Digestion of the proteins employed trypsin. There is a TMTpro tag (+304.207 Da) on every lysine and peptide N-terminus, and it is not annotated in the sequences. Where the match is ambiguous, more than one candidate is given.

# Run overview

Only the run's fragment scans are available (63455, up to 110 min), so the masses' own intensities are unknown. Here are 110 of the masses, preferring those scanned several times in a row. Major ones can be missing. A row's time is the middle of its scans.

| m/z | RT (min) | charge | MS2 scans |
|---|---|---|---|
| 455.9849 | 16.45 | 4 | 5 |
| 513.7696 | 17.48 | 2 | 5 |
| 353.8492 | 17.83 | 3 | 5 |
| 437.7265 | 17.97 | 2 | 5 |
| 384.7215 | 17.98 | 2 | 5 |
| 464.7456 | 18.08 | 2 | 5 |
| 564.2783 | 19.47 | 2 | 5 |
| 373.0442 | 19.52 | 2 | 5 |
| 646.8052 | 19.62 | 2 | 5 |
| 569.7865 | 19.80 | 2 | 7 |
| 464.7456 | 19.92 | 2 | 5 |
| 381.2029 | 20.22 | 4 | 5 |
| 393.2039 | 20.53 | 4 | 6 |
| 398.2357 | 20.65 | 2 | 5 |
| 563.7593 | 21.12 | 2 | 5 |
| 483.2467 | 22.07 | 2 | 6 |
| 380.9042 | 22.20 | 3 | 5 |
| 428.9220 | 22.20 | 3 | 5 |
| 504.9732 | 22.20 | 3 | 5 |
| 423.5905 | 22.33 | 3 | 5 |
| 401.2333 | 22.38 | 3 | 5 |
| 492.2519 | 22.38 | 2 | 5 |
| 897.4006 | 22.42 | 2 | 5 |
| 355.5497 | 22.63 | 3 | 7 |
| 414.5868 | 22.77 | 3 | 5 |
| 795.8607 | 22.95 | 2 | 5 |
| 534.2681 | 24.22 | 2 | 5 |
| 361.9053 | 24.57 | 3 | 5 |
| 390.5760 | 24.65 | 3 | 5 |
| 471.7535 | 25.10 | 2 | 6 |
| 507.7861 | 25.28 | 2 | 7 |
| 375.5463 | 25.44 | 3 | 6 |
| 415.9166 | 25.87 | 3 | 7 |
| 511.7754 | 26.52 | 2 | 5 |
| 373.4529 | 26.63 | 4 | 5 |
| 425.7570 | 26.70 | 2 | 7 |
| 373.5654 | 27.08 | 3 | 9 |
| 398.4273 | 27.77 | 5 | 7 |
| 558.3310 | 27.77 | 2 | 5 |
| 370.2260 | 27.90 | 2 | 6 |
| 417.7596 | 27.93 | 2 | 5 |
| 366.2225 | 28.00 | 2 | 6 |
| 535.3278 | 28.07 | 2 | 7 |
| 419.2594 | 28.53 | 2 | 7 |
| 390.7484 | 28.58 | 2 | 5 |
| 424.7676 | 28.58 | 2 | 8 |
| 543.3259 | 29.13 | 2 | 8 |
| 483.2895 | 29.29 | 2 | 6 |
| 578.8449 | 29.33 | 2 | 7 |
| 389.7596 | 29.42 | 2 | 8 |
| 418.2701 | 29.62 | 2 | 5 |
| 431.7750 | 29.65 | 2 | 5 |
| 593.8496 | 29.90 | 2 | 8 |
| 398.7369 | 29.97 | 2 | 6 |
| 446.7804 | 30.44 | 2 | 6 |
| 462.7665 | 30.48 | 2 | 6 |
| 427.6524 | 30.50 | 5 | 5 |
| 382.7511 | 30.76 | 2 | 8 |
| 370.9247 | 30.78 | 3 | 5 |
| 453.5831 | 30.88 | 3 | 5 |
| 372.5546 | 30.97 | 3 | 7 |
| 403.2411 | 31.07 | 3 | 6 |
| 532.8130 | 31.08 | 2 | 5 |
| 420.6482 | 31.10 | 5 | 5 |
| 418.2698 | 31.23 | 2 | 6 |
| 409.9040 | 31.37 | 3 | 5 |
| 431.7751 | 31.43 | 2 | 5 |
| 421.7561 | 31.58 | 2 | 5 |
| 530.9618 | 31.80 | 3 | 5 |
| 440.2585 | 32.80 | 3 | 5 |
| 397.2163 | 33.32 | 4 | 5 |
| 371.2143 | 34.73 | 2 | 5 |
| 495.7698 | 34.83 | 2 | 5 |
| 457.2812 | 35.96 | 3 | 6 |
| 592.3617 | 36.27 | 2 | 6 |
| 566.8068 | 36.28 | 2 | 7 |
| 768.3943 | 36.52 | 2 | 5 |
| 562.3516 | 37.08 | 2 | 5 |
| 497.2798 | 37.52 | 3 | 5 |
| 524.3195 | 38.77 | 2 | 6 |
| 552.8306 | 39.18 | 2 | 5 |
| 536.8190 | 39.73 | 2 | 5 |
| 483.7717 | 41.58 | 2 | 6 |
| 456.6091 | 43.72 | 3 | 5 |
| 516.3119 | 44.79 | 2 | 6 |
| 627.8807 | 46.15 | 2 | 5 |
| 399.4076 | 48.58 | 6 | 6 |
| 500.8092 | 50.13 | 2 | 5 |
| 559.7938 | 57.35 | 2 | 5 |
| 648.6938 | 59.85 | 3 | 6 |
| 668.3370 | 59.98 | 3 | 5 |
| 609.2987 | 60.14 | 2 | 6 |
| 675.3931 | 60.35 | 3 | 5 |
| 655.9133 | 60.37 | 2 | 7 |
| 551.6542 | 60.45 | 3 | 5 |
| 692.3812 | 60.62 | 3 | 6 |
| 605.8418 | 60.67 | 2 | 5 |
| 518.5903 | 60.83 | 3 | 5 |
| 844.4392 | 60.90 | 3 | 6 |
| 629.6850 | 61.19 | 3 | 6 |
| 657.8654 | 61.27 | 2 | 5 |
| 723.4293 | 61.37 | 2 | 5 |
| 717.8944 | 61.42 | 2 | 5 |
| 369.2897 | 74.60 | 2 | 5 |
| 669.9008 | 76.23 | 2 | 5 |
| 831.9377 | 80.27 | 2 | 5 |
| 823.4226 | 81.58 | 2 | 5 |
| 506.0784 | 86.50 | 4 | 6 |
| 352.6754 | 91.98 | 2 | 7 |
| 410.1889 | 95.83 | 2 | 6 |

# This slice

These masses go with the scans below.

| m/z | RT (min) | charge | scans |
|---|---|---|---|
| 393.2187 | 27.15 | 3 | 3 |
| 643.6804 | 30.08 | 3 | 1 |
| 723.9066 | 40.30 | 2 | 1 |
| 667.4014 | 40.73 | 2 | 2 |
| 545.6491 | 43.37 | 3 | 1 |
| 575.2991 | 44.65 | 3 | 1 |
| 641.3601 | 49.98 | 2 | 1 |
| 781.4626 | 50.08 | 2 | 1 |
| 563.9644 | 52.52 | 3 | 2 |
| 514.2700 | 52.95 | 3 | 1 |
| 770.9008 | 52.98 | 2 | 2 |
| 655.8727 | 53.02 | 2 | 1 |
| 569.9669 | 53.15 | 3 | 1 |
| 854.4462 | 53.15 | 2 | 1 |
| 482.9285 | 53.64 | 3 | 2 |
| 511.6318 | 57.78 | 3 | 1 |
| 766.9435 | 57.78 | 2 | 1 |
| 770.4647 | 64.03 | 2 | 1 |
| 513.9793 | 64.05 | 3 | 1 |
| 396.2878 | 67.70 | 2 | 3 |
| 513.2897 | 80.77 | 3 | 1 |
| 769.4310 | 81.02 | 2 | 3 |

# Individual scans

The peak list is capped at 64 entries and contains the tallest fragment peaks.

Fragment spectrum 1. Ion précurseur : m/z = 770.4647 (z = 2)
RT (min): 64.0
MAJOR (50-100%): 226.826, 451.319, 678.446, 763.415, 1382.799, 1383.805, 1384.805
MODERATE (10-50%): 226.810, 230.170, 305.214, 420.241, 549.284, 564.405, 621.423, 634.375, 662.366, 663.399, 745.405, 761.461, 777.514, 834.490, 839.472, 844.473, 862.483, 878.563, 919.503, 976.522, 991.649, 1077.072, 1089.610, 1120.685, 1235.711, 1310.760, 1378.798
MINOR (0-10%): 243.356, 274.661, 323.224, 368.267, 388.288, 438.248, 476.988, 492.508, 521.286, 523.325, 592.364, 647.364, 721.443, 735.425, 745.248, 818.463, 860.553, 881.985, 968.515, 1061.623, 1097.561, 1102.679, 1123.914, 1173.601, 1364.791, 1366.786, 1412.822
Candidate sequences:
  DELTVGGIK: 99%
What each peak is: 451.32: y1; 564.41: y2; 621.42: y3; 678.45: y4; 777.51: y5; 878.56: y6; 991.65: y7; 1120.69: y8; 420.24: b1; 549.28: b2; 662.37: b3; 763.42: b4; 862.48: b5; 919.50: b6; 976.52: b7; 1089.61: b8; 860.55: y6-H2O; 1102.68: y8-H2O; 745.41: b4-H2O; 844.47: b5-H2O; 521.29: a2; 634.38: a3; 735.43: a4; 834.49: a5; 761.46: p-H2O²⁺; 305.21: cleaved tag

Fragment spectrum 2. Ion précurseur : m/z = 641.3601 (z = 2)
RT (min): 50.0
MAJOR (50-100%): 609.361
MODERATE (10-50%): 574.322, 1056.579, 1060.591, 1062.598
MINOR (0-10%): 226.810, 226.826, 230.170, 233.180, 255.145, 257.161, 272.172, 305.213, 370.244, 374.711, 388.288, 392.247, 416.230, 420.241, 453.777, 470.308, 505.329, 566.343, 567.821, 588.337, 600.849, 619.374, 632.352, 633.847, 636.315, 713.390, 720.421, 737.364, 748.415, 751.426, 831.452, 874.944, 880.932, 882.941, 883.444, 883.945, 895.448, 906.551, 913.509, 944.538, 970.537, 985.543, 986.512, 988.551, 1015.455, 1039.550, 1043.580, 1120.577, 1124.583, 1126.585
Candidate sequences:
  SINEM[+15.9949]LVR: 90%
What each peak is: 392.25: b1; 505.33: b2; 619.37: b3; 748.42: b4; 895.45: b5; 257.16: y2-NH3; 370.24: y3-NH3; 470.31: y4-CH4SO; 713.39: y6-CH4SO; 831.45: b5-CH4SO; 944.54: b6-CH4SO; 720.42: a4; 609.36: p-CH4SO²⁺; 632.35: p-H2O²⁺; 305.21: cleaved tag

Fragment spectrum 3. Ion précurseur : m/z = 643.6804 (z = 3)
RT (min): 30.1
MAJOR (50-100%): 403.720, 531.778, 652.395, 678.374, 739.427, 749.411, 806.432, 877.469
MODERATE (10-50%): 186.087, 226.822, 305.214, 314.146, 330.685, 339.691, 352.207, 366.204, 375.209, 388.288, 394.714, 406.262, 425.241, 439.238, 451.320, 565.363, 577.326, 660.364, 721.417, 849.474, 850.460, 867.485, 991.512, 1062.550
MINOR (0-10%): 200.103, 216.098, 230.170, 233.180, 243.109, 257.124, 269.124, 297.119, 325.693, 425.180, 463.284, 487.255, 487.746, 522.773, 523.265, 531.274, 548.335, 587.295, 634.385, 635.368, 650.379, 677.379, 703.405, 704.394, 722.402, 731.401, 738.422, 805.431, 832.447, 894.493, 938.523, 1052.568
Candidate sequences:
  TGNTAGANAQSSNK: 99%
What each peak is: 451.32: y1; 565.36: y2; 652.40: y3; 739.43: y4; 867.49: y5; 938.52: y6; 1052.57: y7; 406.26: b1; 463.28: b2; 577.33: b3; 678.37: b4; 749.41: b5; 806.43: b6; 877.47: b7; 991.51: b8; 1062.55: b9; 548.34: y2-NH3; 634.39: y3-H2O; 635.37: y3-NH3; 721.42: y4-H2O; 722.40: y4-NH3; 849.47: y5-H2O; 850.46: y5-NH3; 425.24: y5-H2O²⁺; 660.36: b4-H2O; 731.40: b5-H2O; 650.38: a4; 186.09: internal-AN; 200.10: internal-AQ; 216.10: internal-NT; 243.11: internal-GAN; 257.12: internal-ANA; 314.15: internal-NAQ; 305.21: cleaved tag

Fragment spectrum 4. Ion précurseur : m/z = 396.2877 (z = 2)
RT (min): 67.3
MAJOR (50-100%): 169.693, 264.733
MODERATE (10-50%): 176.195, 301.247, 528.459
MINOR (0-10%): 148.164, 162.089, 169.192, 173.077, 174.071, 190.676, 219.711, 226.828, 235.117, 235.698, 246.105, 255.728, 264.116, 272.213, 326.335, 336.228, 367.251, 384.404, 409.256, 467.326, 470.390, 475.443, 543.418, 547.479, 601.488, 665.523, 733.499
Candidate sequences: no peptide assigned

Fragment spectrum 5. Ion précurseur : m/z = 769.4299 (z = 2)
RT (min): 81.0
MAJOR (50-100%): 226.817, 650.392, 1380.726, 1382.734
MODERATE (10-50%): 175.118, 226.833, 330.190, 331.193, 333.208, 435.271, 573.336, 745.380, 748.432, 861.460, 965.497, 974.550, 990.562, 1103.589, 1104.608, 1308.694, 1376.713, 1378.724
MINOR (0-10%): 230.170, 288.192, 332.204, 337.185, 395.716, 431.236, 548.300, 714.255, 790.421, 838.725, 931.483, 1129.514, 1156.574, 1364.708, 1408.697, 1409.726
Candidate sequences:
  ENLEAIEFLR: 99%
What each peak is: 175.12: y1; 435.27: y3; 748.43: y6; 990.56: y8; 1104.61: y9; 548.30: b2; 790.42: b4; 861.46: b5; 974.55: b6; 1103.59: b7

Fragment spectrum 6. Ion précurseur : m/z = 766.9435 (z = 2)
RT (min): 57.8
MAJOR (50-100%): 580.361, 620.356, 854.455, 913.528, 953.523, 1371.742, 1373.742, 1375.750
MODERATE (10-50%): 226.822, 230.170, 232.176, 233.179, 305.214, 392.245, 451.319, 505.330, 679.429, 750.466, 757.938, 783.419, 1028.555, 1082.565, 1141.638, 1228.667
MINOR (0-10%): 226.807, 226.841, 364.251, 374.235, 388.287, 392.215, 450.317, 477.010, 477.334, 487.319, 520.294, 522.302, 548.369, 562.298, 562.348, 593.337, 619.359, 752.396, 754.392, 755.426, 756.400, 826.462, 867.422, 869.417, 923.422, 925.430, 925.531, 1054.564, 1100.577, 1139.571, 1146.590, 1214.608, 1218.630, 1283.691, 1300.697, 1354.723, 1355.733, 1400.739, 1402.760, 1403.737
Candidate sequences:
  SIDYAVEK: 99%
What each peak is: 451.32: y1; 580.36: y2; 679.43: y3; 750.47: y4; 913.53: y5; 1028.56: y6; 1141.64: y7; 392.25: b1; 505.33: b2; 620.36: b3; 783.42: b4; 854.46: b5; 953.52: b6; 1082.57: b7; 562.35: y2-H2O; 487.32: b2-H2O; 364.25: a1; 477.33: a2; 755.43: a4; 826.46: a5; 925.53: a6; 1054.56: a7; 757.94: p-H2O²⁺; 305.21: cleaved tag

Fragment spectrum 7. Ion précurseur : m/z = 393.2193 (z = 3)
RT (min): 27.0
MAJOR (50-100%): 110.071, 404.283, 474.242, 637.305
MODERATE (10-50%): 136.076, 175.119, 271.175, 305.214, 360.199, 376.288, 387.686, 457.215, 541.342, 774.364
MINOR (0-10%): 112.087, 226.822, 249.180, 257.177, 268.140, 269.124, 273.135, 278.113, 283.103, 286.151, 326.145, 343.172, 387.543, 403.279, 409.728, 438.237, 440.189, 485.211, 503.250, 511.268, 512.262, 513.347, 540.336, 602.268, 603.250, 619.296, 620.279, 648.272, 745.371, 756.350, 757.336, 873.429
Candidate sequences:
  VHYNGQR: 99%
What each peak is: 175.12: y1; 360.20: y3; 474.24: y4; 637.31: y5; 774.36: y6; 387.69: y6²⁺; 404.28: b1; 541.34: b2; 271.18: b2²⁺; 409.73: b4²⁺; 438.24: b5²⁺; 286.15: y2-NH3; 343.17: y3-NH3; 457.22: y4-NH3; 620.28: y5-NH3; 757.34: y6-NH3; 376.29: a1; 513.35: a2; 387.54: p-NH3³⁺; 278.11: internal-YN; 110.07: H immonium; 112.09: R-NH3 immonium; 136.08: Y immonium; 305.21: cleaved tag

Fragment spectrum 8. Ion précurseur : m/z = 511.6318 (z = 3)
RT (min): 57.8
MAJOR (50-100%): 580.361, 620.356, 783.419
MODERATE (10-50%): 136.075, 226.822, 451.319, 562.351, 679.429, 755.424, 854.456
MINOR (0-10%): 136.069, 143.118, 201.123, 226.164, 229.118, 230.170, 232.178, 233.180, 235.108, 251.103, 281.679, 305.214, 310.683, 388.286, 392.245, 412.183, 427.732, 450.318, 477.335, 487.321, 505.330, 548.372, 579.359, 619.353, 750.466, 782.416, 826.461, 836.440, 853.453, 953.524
Same neutral mass as scan 6, at another charge and at about the same time. Recurring here: that scan's b3, b4, b5, b6, y1, y2, y3 and y4.
Candidate sequences:
  SIDYAVEK: 99%
What each peak is: 451.32: y1; 226.16: y1²⁺; 580.36: y2; 679.43: y3; 750.47: y4; 392.25: b1; 505.33: b2; 620.36: b3; 783.42: b4; 854.46: b5; 953.52: b6; 562.35: y2-H2O; 281.68: y2-H2O²⁺; 487.32: b2-H2O; 836.44: b5-H2O; 477.34: a2; 755.42: a4; 826.46: a5; 201.12: internal-ID-CO; 229.12: internal-ID; 235.11: internal-YA; 136.08: Y immonium; 305.21: cleaved tag

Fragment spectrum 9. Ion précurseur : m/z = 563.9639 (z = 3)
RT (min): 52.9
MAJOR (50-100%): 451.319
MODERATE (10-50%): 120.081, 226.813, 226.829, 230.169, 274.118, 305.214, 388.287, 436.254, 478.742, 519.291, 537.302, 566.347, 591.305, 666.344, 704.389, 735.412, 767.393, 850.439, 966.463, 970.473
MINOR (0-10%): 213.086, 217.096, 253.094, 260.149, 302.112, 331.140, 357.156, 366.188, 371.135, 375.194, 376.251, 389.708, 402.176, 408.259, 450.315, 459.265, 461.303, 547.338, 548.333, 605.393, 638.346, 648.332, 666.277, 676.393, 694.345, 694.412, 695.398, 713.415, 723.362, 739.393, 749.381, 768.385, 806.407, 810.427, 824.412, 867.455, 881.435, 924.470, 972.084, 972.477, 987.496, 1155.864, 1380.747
Candidate sequences: no peptide assigned

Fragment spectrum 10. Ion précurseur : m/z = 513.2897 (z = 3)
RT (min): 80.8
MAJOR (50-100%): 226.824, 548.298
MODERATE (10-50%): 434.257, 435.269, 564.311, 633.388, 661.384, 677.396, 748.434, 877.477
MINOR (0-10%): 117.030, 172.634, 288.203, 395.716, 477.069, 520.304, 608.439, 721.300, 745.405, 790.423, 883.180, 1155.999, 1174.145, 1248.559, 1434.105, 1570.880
The same neutral mass as scan 5, in a different charge state and at about the same time. Recurring here: that scan's b2, b4, y3 and y6.
Candidate sequences:
  ENLEAIEFLR: 99%
What each peak is: 288.20: y2; 435.27: y3; 564.31: y4; 677.40: y5; 748.43: y6; 877.48: y7; 434.26: b1; 548.30: b2; 661.38: b3; 790.42: b4; 520.30: a2; 633.39: a3

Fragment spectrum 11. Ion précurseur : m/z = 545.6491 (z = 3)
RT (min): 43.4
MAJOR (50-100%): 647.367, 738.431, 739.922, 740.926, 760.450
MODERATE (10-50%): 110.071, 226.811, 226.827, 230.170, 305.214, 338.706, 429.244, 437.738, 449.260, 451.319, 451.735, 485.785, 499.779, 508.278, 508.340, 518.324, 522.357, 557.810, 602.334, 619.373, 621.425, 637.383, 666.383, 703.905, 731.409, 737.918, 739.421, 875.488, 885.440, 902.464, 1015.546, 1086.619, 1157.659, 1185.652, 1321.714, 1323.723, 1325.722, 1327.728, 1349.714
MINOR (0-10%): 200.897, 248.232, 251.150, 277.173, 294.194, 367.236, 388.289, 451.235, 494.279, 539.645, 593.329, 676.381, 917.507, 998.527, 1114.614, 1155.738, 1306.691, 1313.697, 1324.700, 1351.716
Candidate sequences:
  GGVQ[+0.9840]IHTEGK: 99%
What each peak is: 451.32: y1; 508.34: y2; 637.38: y3; 738.43: y4; 875.49: y5; 518.32: b3; 647.37: b4; 760.45: b5; 449.26: b6²⁺; 499.78: b7²⁺; 619.37: y3-H2O; 429.24: y5-H2O²⁺; 485.79: y6-H2O²⁺; 539.65: p-H2O³⁺; 110.07: H immonium; 305.21: cleaved tag

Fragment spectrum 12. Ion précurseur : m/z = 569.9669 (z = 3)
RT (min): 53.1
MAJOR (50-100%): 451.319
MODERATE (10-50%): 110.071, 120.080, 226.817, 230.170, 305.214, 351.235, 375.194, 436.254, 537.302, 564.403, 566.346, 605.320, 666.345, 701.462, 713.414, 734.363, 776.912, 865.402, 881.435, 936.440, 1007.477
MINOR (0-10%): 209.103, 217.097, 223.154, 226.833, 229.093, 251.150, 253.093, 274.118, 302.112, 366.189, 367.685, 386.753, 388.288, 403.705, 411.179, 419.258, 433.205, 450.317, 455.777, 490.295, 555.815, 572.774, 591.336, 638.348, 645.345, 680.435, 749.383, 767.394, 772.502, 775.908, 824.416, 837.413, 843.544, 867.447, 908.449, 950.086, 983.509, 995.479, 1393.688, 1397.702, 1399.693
Candidate sequences:
  MTETGGNFDK: 99%
What each peak is: 451.32: y1; 566.35: y2; 713.41: y3; 436.25: b1; 537.30: b2; 666.35: b3; 767.39: b4; 824.42: b5; 881.44: b6; 995.48: b7; 867.45: y5-NH3; 749.38: b4-H2O; 638.35: a3; 229.09: internal-GGN; 120.08: F immonium; 305.21: cleaved tag
Further peaks fit a co-eluting peptide: NADEMAAHLK (3+, m/z 569.98): 490.30: b2; 564.40: y2; 605.32: b3; 701.46: y3; 734.36: b4; 772.50: y4; 865.40: b5; 936.44: b6; 1007.48: b7

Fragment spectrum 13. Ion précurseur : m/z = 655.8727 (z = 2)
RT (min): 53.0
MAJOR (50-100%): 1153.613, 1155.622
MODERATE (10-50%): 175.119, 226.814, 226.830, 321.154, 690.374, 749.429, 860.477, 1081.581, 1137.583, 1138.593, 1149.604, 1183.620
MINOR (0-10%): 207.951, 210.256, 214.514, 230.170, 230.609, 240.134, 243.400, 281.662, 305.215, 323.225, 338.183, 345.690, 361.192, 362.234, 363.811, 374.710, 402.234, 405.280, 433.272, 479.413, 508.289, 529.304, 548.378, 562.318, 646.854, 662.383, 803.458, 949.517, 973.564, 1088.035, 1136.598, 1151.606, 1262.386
Candidate sequences:
  GAEQLGIYR: 99%
What each peak is: 175.12: y1; 338.18: y2; 508.29: y4; 749.43: y6; 949.52: y8; 362.23: b1; 433.27: b2; 562.32: b3; 690.37: b4; 803.46: b5; 860.48: b6; 973.56: b7; 321.15: y2-NH3; 405.28: a2; 662.38: a4; 305.22: cleaved tag

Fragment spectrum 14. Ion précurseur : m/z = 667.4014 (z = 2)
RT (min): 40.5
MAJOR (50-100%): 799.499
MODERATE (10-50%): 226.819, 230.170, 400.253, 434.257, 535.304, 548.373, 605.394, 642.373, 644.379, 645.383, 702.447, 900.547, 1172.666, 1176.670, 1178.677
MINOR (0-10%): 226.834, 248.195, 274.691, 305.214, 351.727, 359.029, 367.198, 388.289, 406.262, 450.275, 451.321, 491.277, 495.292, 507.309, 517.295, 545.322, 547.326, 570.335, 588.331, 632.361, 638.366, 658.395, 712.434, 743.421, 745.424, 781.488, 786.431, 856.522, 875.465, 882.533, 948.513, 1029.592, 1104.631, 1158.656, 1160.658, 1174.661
Candidate sequences:
  ETPPGPK: 99%
What each peak is: 451.32: y1; 548.37: y2; 605.39: y3; 702.45: y4; 351.73: y4²⁺; 799.50: y5; 400.25: y5²⁺; 900.55: y6; 434.26: b1; 535.30: b2; 632.36: b3; 786.43: b5; 882.53: y6-H2O; 517.30: b2-H2O; 406.26: a1; 507.31: a2; 658.40: p-H2O²⁺; 305.21: cleaved tag

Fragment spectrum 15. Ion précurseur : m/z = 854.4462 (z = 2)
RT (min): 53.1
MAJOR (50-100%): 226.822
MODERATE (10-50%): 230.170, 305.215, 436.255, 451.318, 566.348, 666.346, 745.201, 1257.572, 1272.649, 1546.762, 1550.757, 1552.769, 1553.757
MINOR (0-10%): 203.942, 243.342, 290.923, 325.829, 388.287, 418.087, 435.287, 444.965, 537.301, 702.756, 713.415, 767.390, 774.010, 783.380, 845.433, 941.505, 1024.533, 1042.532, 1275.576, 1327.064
The same neutral mass as scan 12, in a different charge state and at about the same time. The peaks in common include scan 12's b1, b2, b3, b4, y1, y2 and y3.
Candidate sequences:
  MTETGGNFDK: 99%
What each peak is: 451.32: y1; 566.35: y2; 713.42: y3; 941.51: y6; 1042.53: y7; 1272.65: y9; 436.26: b1; 537.30: b2; 666.35: b3; 767.39: b4; 1257.57: b9; 1024.53: y7-H2O; 845.43: p-H2O²⁺; 305.22: cleaved tag

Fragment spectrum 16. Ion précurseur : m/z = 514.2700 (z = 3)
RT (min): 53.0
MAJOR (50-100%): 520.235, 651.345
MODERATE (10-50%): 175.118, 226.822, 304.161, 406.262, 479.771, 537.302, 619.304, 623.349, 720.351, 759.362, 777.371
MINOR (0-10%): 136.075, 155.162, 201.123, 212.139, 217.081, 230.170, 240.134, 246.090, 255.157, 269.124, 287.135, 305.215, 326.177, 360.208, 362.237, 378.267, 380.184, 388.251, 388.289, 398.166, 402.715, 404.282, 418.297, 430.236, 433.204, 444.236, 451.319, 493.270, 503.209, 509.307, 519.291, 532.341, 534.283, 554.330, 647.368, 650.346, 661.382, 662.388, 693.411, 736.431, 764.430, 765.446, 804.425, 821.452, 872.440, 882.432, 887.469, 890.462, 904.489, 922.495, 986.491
Candidate sequences:
  TMNLGTVSEER: 99%
What each peak is: 175.12: y1; 304.16: y2; 433.20: y3; 520.24: y4; 619.30: y5; 720.35: y6; 777.37: y7; 890.46: y8; 406.26: b1; 537.30: b2; 651.35: b3; 764.43: b4; 821.45: b5; 922.50: b6; 287.14: y2-NH3; 503.21: y4-NH3; 759.36: y7-H2O; 380.18: y7-H2O²⁺; 872.44: y8-H2O; 986.49: y9-H2O; 519.29: b2-H2O; 804.43: b5-NH3; 904.49: b6-H2O; 378.27: a1; 509.31: a2; 623.35: a3; 736.43: a4; 201.12: internal-TV; 217.08: internal-SE; 246.09: internal-MN; 305.22: cleaved tag

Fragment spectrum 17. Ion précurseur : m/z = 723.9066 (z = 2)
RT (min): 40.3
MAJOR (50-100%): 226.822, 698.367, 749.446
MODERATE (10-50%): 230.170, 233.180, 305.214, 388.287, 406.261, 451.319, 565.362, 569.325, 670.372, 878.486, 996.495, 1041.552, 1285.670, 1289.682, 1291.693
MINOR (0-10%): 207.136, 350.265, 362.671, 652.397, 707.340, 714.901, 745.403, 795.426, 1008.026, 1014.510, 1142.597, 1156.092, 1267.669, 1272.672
Candidate sequences:
  TYQ[+0.9840]PSNK: 99%
What each peak is: 451.32: y1; 565.36: y2; 652.40: y3; 749.45: y4; 878.49: y5; 1041.55: y6; 406.26: b1; 569.33: b2; 698.37: b3; 795.43: b4; 996.50: b6; 670.37: a3; 714.90: p-H2O²⁺; 305.21: cleaved tag

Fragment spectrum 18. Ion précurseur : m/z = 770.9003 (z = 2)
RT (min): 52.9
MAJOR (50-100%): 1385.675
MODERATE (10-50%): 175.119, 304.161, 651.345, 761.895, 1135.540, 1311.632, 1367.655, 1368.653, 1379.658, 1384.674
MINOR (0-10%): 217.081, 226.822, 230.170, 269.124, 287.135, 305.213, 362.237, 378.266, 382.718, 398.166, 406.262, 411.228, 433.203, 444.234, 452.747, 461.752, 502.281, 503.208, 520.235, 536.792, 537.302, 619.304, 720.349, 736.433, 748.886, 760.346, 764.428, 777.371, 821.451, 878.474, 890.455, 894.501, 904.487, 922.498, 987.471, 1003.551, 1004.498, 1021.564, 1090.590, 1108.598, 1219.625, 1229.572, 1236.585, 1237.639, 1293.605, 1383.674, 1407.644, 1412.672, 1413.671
Same neutral mass as scan 16, at another charge and at about the same time. Recurring here: scan 16's y1, y2, y3, y4, y5, y6, y7 and y8.
Candidate sequences:
  TMNLGTVSEER: 99%
What each peak is: 175.12: y1; 304.16: y2; 433.20: y3; 520.24: y4; 619.30: y5; 720.35: y6; 777.37: y7; 890.46: y8; 1004.50: y9; 1135.54: y10; 406.26: b1; 537.30: b2; 651.35: b3; 764.43: b4; 821.45: b5; 922.50: b6; 1021.56: b7; 1108.60: b8; 1237.64: b9; 287.14: y2-NH3; 503.21: y4-NH3; 760.35: y7-NH3; 987.47: y9-NH3; 904.49: b6-H2O; 1003.55: b7-H2O; 1090.59: b8-H2O; 1219.63: b9-H2O; 378.27: a1; 736.43: a4; 894.50: a6; 761.90: p-H2O²⁺; 305.21: cleaved tag

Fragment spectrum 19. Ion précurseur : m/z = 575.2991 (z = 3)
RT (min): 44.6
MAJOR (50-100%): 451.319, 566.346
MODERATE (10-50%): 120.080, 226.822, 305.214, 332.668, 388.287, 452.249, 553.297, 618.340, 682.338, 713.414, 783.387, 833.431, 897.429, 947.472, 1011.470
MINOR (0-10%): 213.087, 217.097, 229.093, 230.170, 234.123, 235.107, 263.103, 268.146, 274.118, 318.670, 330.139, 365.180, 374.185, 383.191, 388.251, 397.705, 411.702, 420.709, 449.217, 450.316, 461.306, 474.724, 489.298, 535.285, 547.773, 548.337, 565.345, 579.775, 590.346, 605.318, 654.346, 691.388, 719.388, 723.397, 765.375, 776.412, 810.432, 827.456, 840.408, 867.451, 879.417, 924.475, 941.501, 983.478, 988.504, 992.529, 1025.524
Compared with scan 12, this peptide measures about 16.00 Da heavier. Recurring here: that scan's y1, y2 and y3. Moved by the same mass: that scan's b1 to 452.25, b2 to 553.30, b3 to 682.34, b4 to 783.39, b5 to 840.41.
Candidate sequences:
  M[+15.9949]TETGGNFDK: 99%
What each peak is: 451.32: y1; 566.35: y2; 713.41: y3; 827.46: y4; 941.50: y6; 452.25: b1; 553.30: b2; 682.34: b3; 783.39: b4; 840.41: b5; 897.43: b6; 1011.47: b7; 548.34: y2-H2O; 810.43: y4-NH3; 867.45: y5-NH3; 924.48: y6-NH3; 1025.52: y7-NH3; 489.30: b2-CH4SO; 535.29: b2-H2O; 618.34: b3-CH4SO; 719.39: b4-CH4SO; 765.38: b4-H2O; 776.41: b5-CH4SO; 833.43: b6-CH4SO; 879.42: b6-H2O; 947.47: b7-CH4SO; 654.35: a3; 983.48: a7; 229.09: internal-GGN; 235.11: internal-FD-CO; 263.10: internal-FD; 330.14: internal-TGGN; 120.08: F immonium; 305.21: cleaved tag

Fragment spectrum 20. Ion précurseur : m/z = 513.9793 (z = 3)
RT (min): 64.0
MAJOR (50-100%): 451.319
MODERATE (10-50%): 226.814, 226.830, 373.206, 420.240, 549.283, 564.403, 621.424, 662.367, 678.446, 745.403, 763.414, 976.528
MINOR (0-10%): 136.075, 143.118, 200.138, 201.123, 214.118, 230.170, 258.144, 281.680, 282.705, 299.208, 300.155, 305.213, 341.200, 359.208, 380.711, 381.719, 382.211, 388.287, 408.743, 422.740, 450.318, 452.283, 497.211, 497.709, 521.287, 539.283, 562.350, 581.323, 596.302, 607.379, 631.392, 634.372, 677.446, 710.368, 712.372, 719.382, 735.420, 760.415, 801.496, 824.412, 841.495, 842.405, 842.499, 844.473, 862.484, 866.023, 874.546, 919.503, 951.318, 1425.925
The same neutral mass as scan 1, in a different charge state and at about the same time. Recurring here: that scan's b4, b5, b6, b7, y1, y2, y3 and y4.
Candidate sequences:
  DELTVGGIK: 99%
What each peak is: 451.32: y1; 564.40: y2; 282.71: y2²⁺; 621.42: y3; 678.45: y4; 420.24: b1; 549.28: b2; 662.37: b3; 763.41: b4; 862.48: b5; 919.50: b6; 976.53: b7; 745.40: b4-H2O; 844.47: b5-H2O; 521.29: a2; 634.37: a3; 735.42: a4; 201.12: internal-TV; 214.12: internal-VGG; 258.14: internal-TVG; 305.21: cleaved tag

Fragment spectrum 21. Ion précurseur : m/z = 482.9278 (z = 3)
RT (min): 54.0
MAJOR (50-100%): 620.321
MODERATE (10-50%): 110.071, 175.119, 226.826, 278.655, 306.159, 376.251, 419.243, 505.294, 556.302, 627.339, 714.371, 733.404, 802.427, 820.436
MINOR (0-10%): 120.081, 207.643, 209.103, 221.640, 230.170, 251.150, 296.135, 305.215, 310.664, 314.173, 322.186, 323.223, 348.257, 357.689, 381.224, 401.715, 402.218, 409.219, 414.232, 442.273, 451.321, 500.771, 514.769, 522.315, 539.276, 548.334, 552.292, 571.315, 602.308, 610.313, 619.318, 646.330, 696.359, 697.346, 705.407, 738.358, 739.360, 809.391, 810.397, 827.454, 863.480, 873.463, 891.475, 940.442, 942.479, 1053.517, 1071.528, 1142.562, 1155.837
Candidate sequences:
  AEDLSAHLMR: 99%
What each peak is: 175.12: y1; 306.16: y2; 419.24: y3; 556.30: y4; 278.66: y4²⁺; 627.34: y5; 314.17: y5²⁺; 714.37: y6; 357.69: y6²⁺; 827.45: y7; 414.23: y7²⁺; 942.48: y8; 1071.53: y9; 376.25: b1; 505.29: b2; 620.32: b3; 733.40: b4; 820.44: b5; 891.48: b6; 514.77: b7²⁺; 571.32: b8²⁺; 402.22: y3-NH3; 539.28: y4-NH3; 610.31: y5-NH3; 696.36: y6-H2O; 697.35: y6-NH3; 1053.52: y9-H2O; 602.31: b3-H2O; 802.43: b5-H2O; 873.46: b6-H2O; 348.26: a1; 705.41: a4; 863.48: a6; 209.10: internal-AH; 251.15: internal-HL; 296.14: internal-SAH; 322.19: internal-AHL; 409.22: internal-LSAH; 110.07: H immonium; 305.22: cleaved tag

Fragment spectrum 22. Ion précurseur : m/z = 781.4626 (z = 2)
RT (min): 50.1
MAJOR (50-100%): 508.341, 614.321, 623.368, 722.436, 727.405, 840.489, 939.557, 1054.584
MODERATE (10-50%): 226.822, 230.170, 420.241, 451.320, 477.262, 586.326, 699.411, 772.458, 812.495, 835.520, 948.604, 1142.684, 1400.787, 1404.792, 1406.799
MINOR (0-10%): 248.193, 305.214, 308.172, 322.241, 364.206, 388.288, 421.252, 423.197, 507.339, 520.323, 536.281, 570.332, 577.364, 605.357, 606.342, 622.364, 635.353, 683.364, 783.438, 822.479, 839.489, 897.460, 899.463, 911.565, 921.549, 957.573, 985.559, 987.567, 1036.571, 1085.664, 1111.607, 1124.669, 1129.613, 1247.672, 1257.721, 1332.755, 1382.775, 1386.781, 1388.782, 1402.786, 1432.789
Candidate sequences:
  DIGHVLDGK: 30%
What each peak is: 451.32: y1; 508.34: y2; 623.37: y3; 835.52: y5; 1142.68: y8; 420.24: b1; 727.41: b4; 364.21: b4²⁺; 939.56: b6; 1054.58: b7; 1111.61: b8; 605.36: y3-H2O; 606.34: y3-NH3; 1124.67: y8-H2O; 921.55: b6-H2O; 1036.57: b7-H2O; 699.41: a4; 911.57: a6; 772.46: p-H2O²⁺; 308.17: internal-IGH; 305.21: cleaved tag

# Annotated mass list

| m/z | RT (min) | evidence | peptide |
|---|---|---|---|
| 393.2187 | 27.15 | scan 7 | VHYNGQR |
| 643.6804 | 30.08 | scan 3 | TGNTAGANAQSSNK |
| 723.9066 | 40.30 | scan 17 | TYQ[+0.9840]PSNK |
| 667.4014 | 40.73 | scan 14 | ETPPGPK |
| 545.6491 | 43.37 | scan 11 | GGVQ[+0.9840]IHTEGK |
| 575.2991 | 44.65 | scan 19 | M[+15.9949]TETGGNFDK |
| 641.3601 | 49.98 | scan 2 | SINEM[+15.9949]LVR |
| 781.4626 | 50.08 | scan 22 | DIGHVLDGK (only a guess) |
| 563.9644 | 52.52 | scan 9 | unknown |
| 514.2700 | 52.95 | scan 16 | TMNLGTVSEER |
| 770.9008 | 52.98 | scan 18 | TMNLGTVSEER |
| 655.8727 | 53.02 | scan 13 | GAEQLGIYR |
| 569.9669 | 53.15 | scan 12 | MTETGGNFDK |
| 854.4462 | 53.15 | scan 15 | MTETGGNFDK |
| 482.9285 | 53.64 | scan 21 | AEDLSAHLMR |
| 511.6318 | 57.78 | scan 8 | SIDYAVEK |
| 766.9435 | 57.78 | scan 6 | SIDYAVEK |
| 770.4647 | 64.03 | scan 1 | DELTVGGIK |
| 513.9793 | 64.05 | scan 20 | DELTVGGIK |
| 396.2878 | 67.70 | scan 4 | unknown |
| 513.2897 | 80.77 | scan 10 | ENLEAIEFLR |
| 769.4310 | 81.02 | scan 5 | ENLEAIEFLR |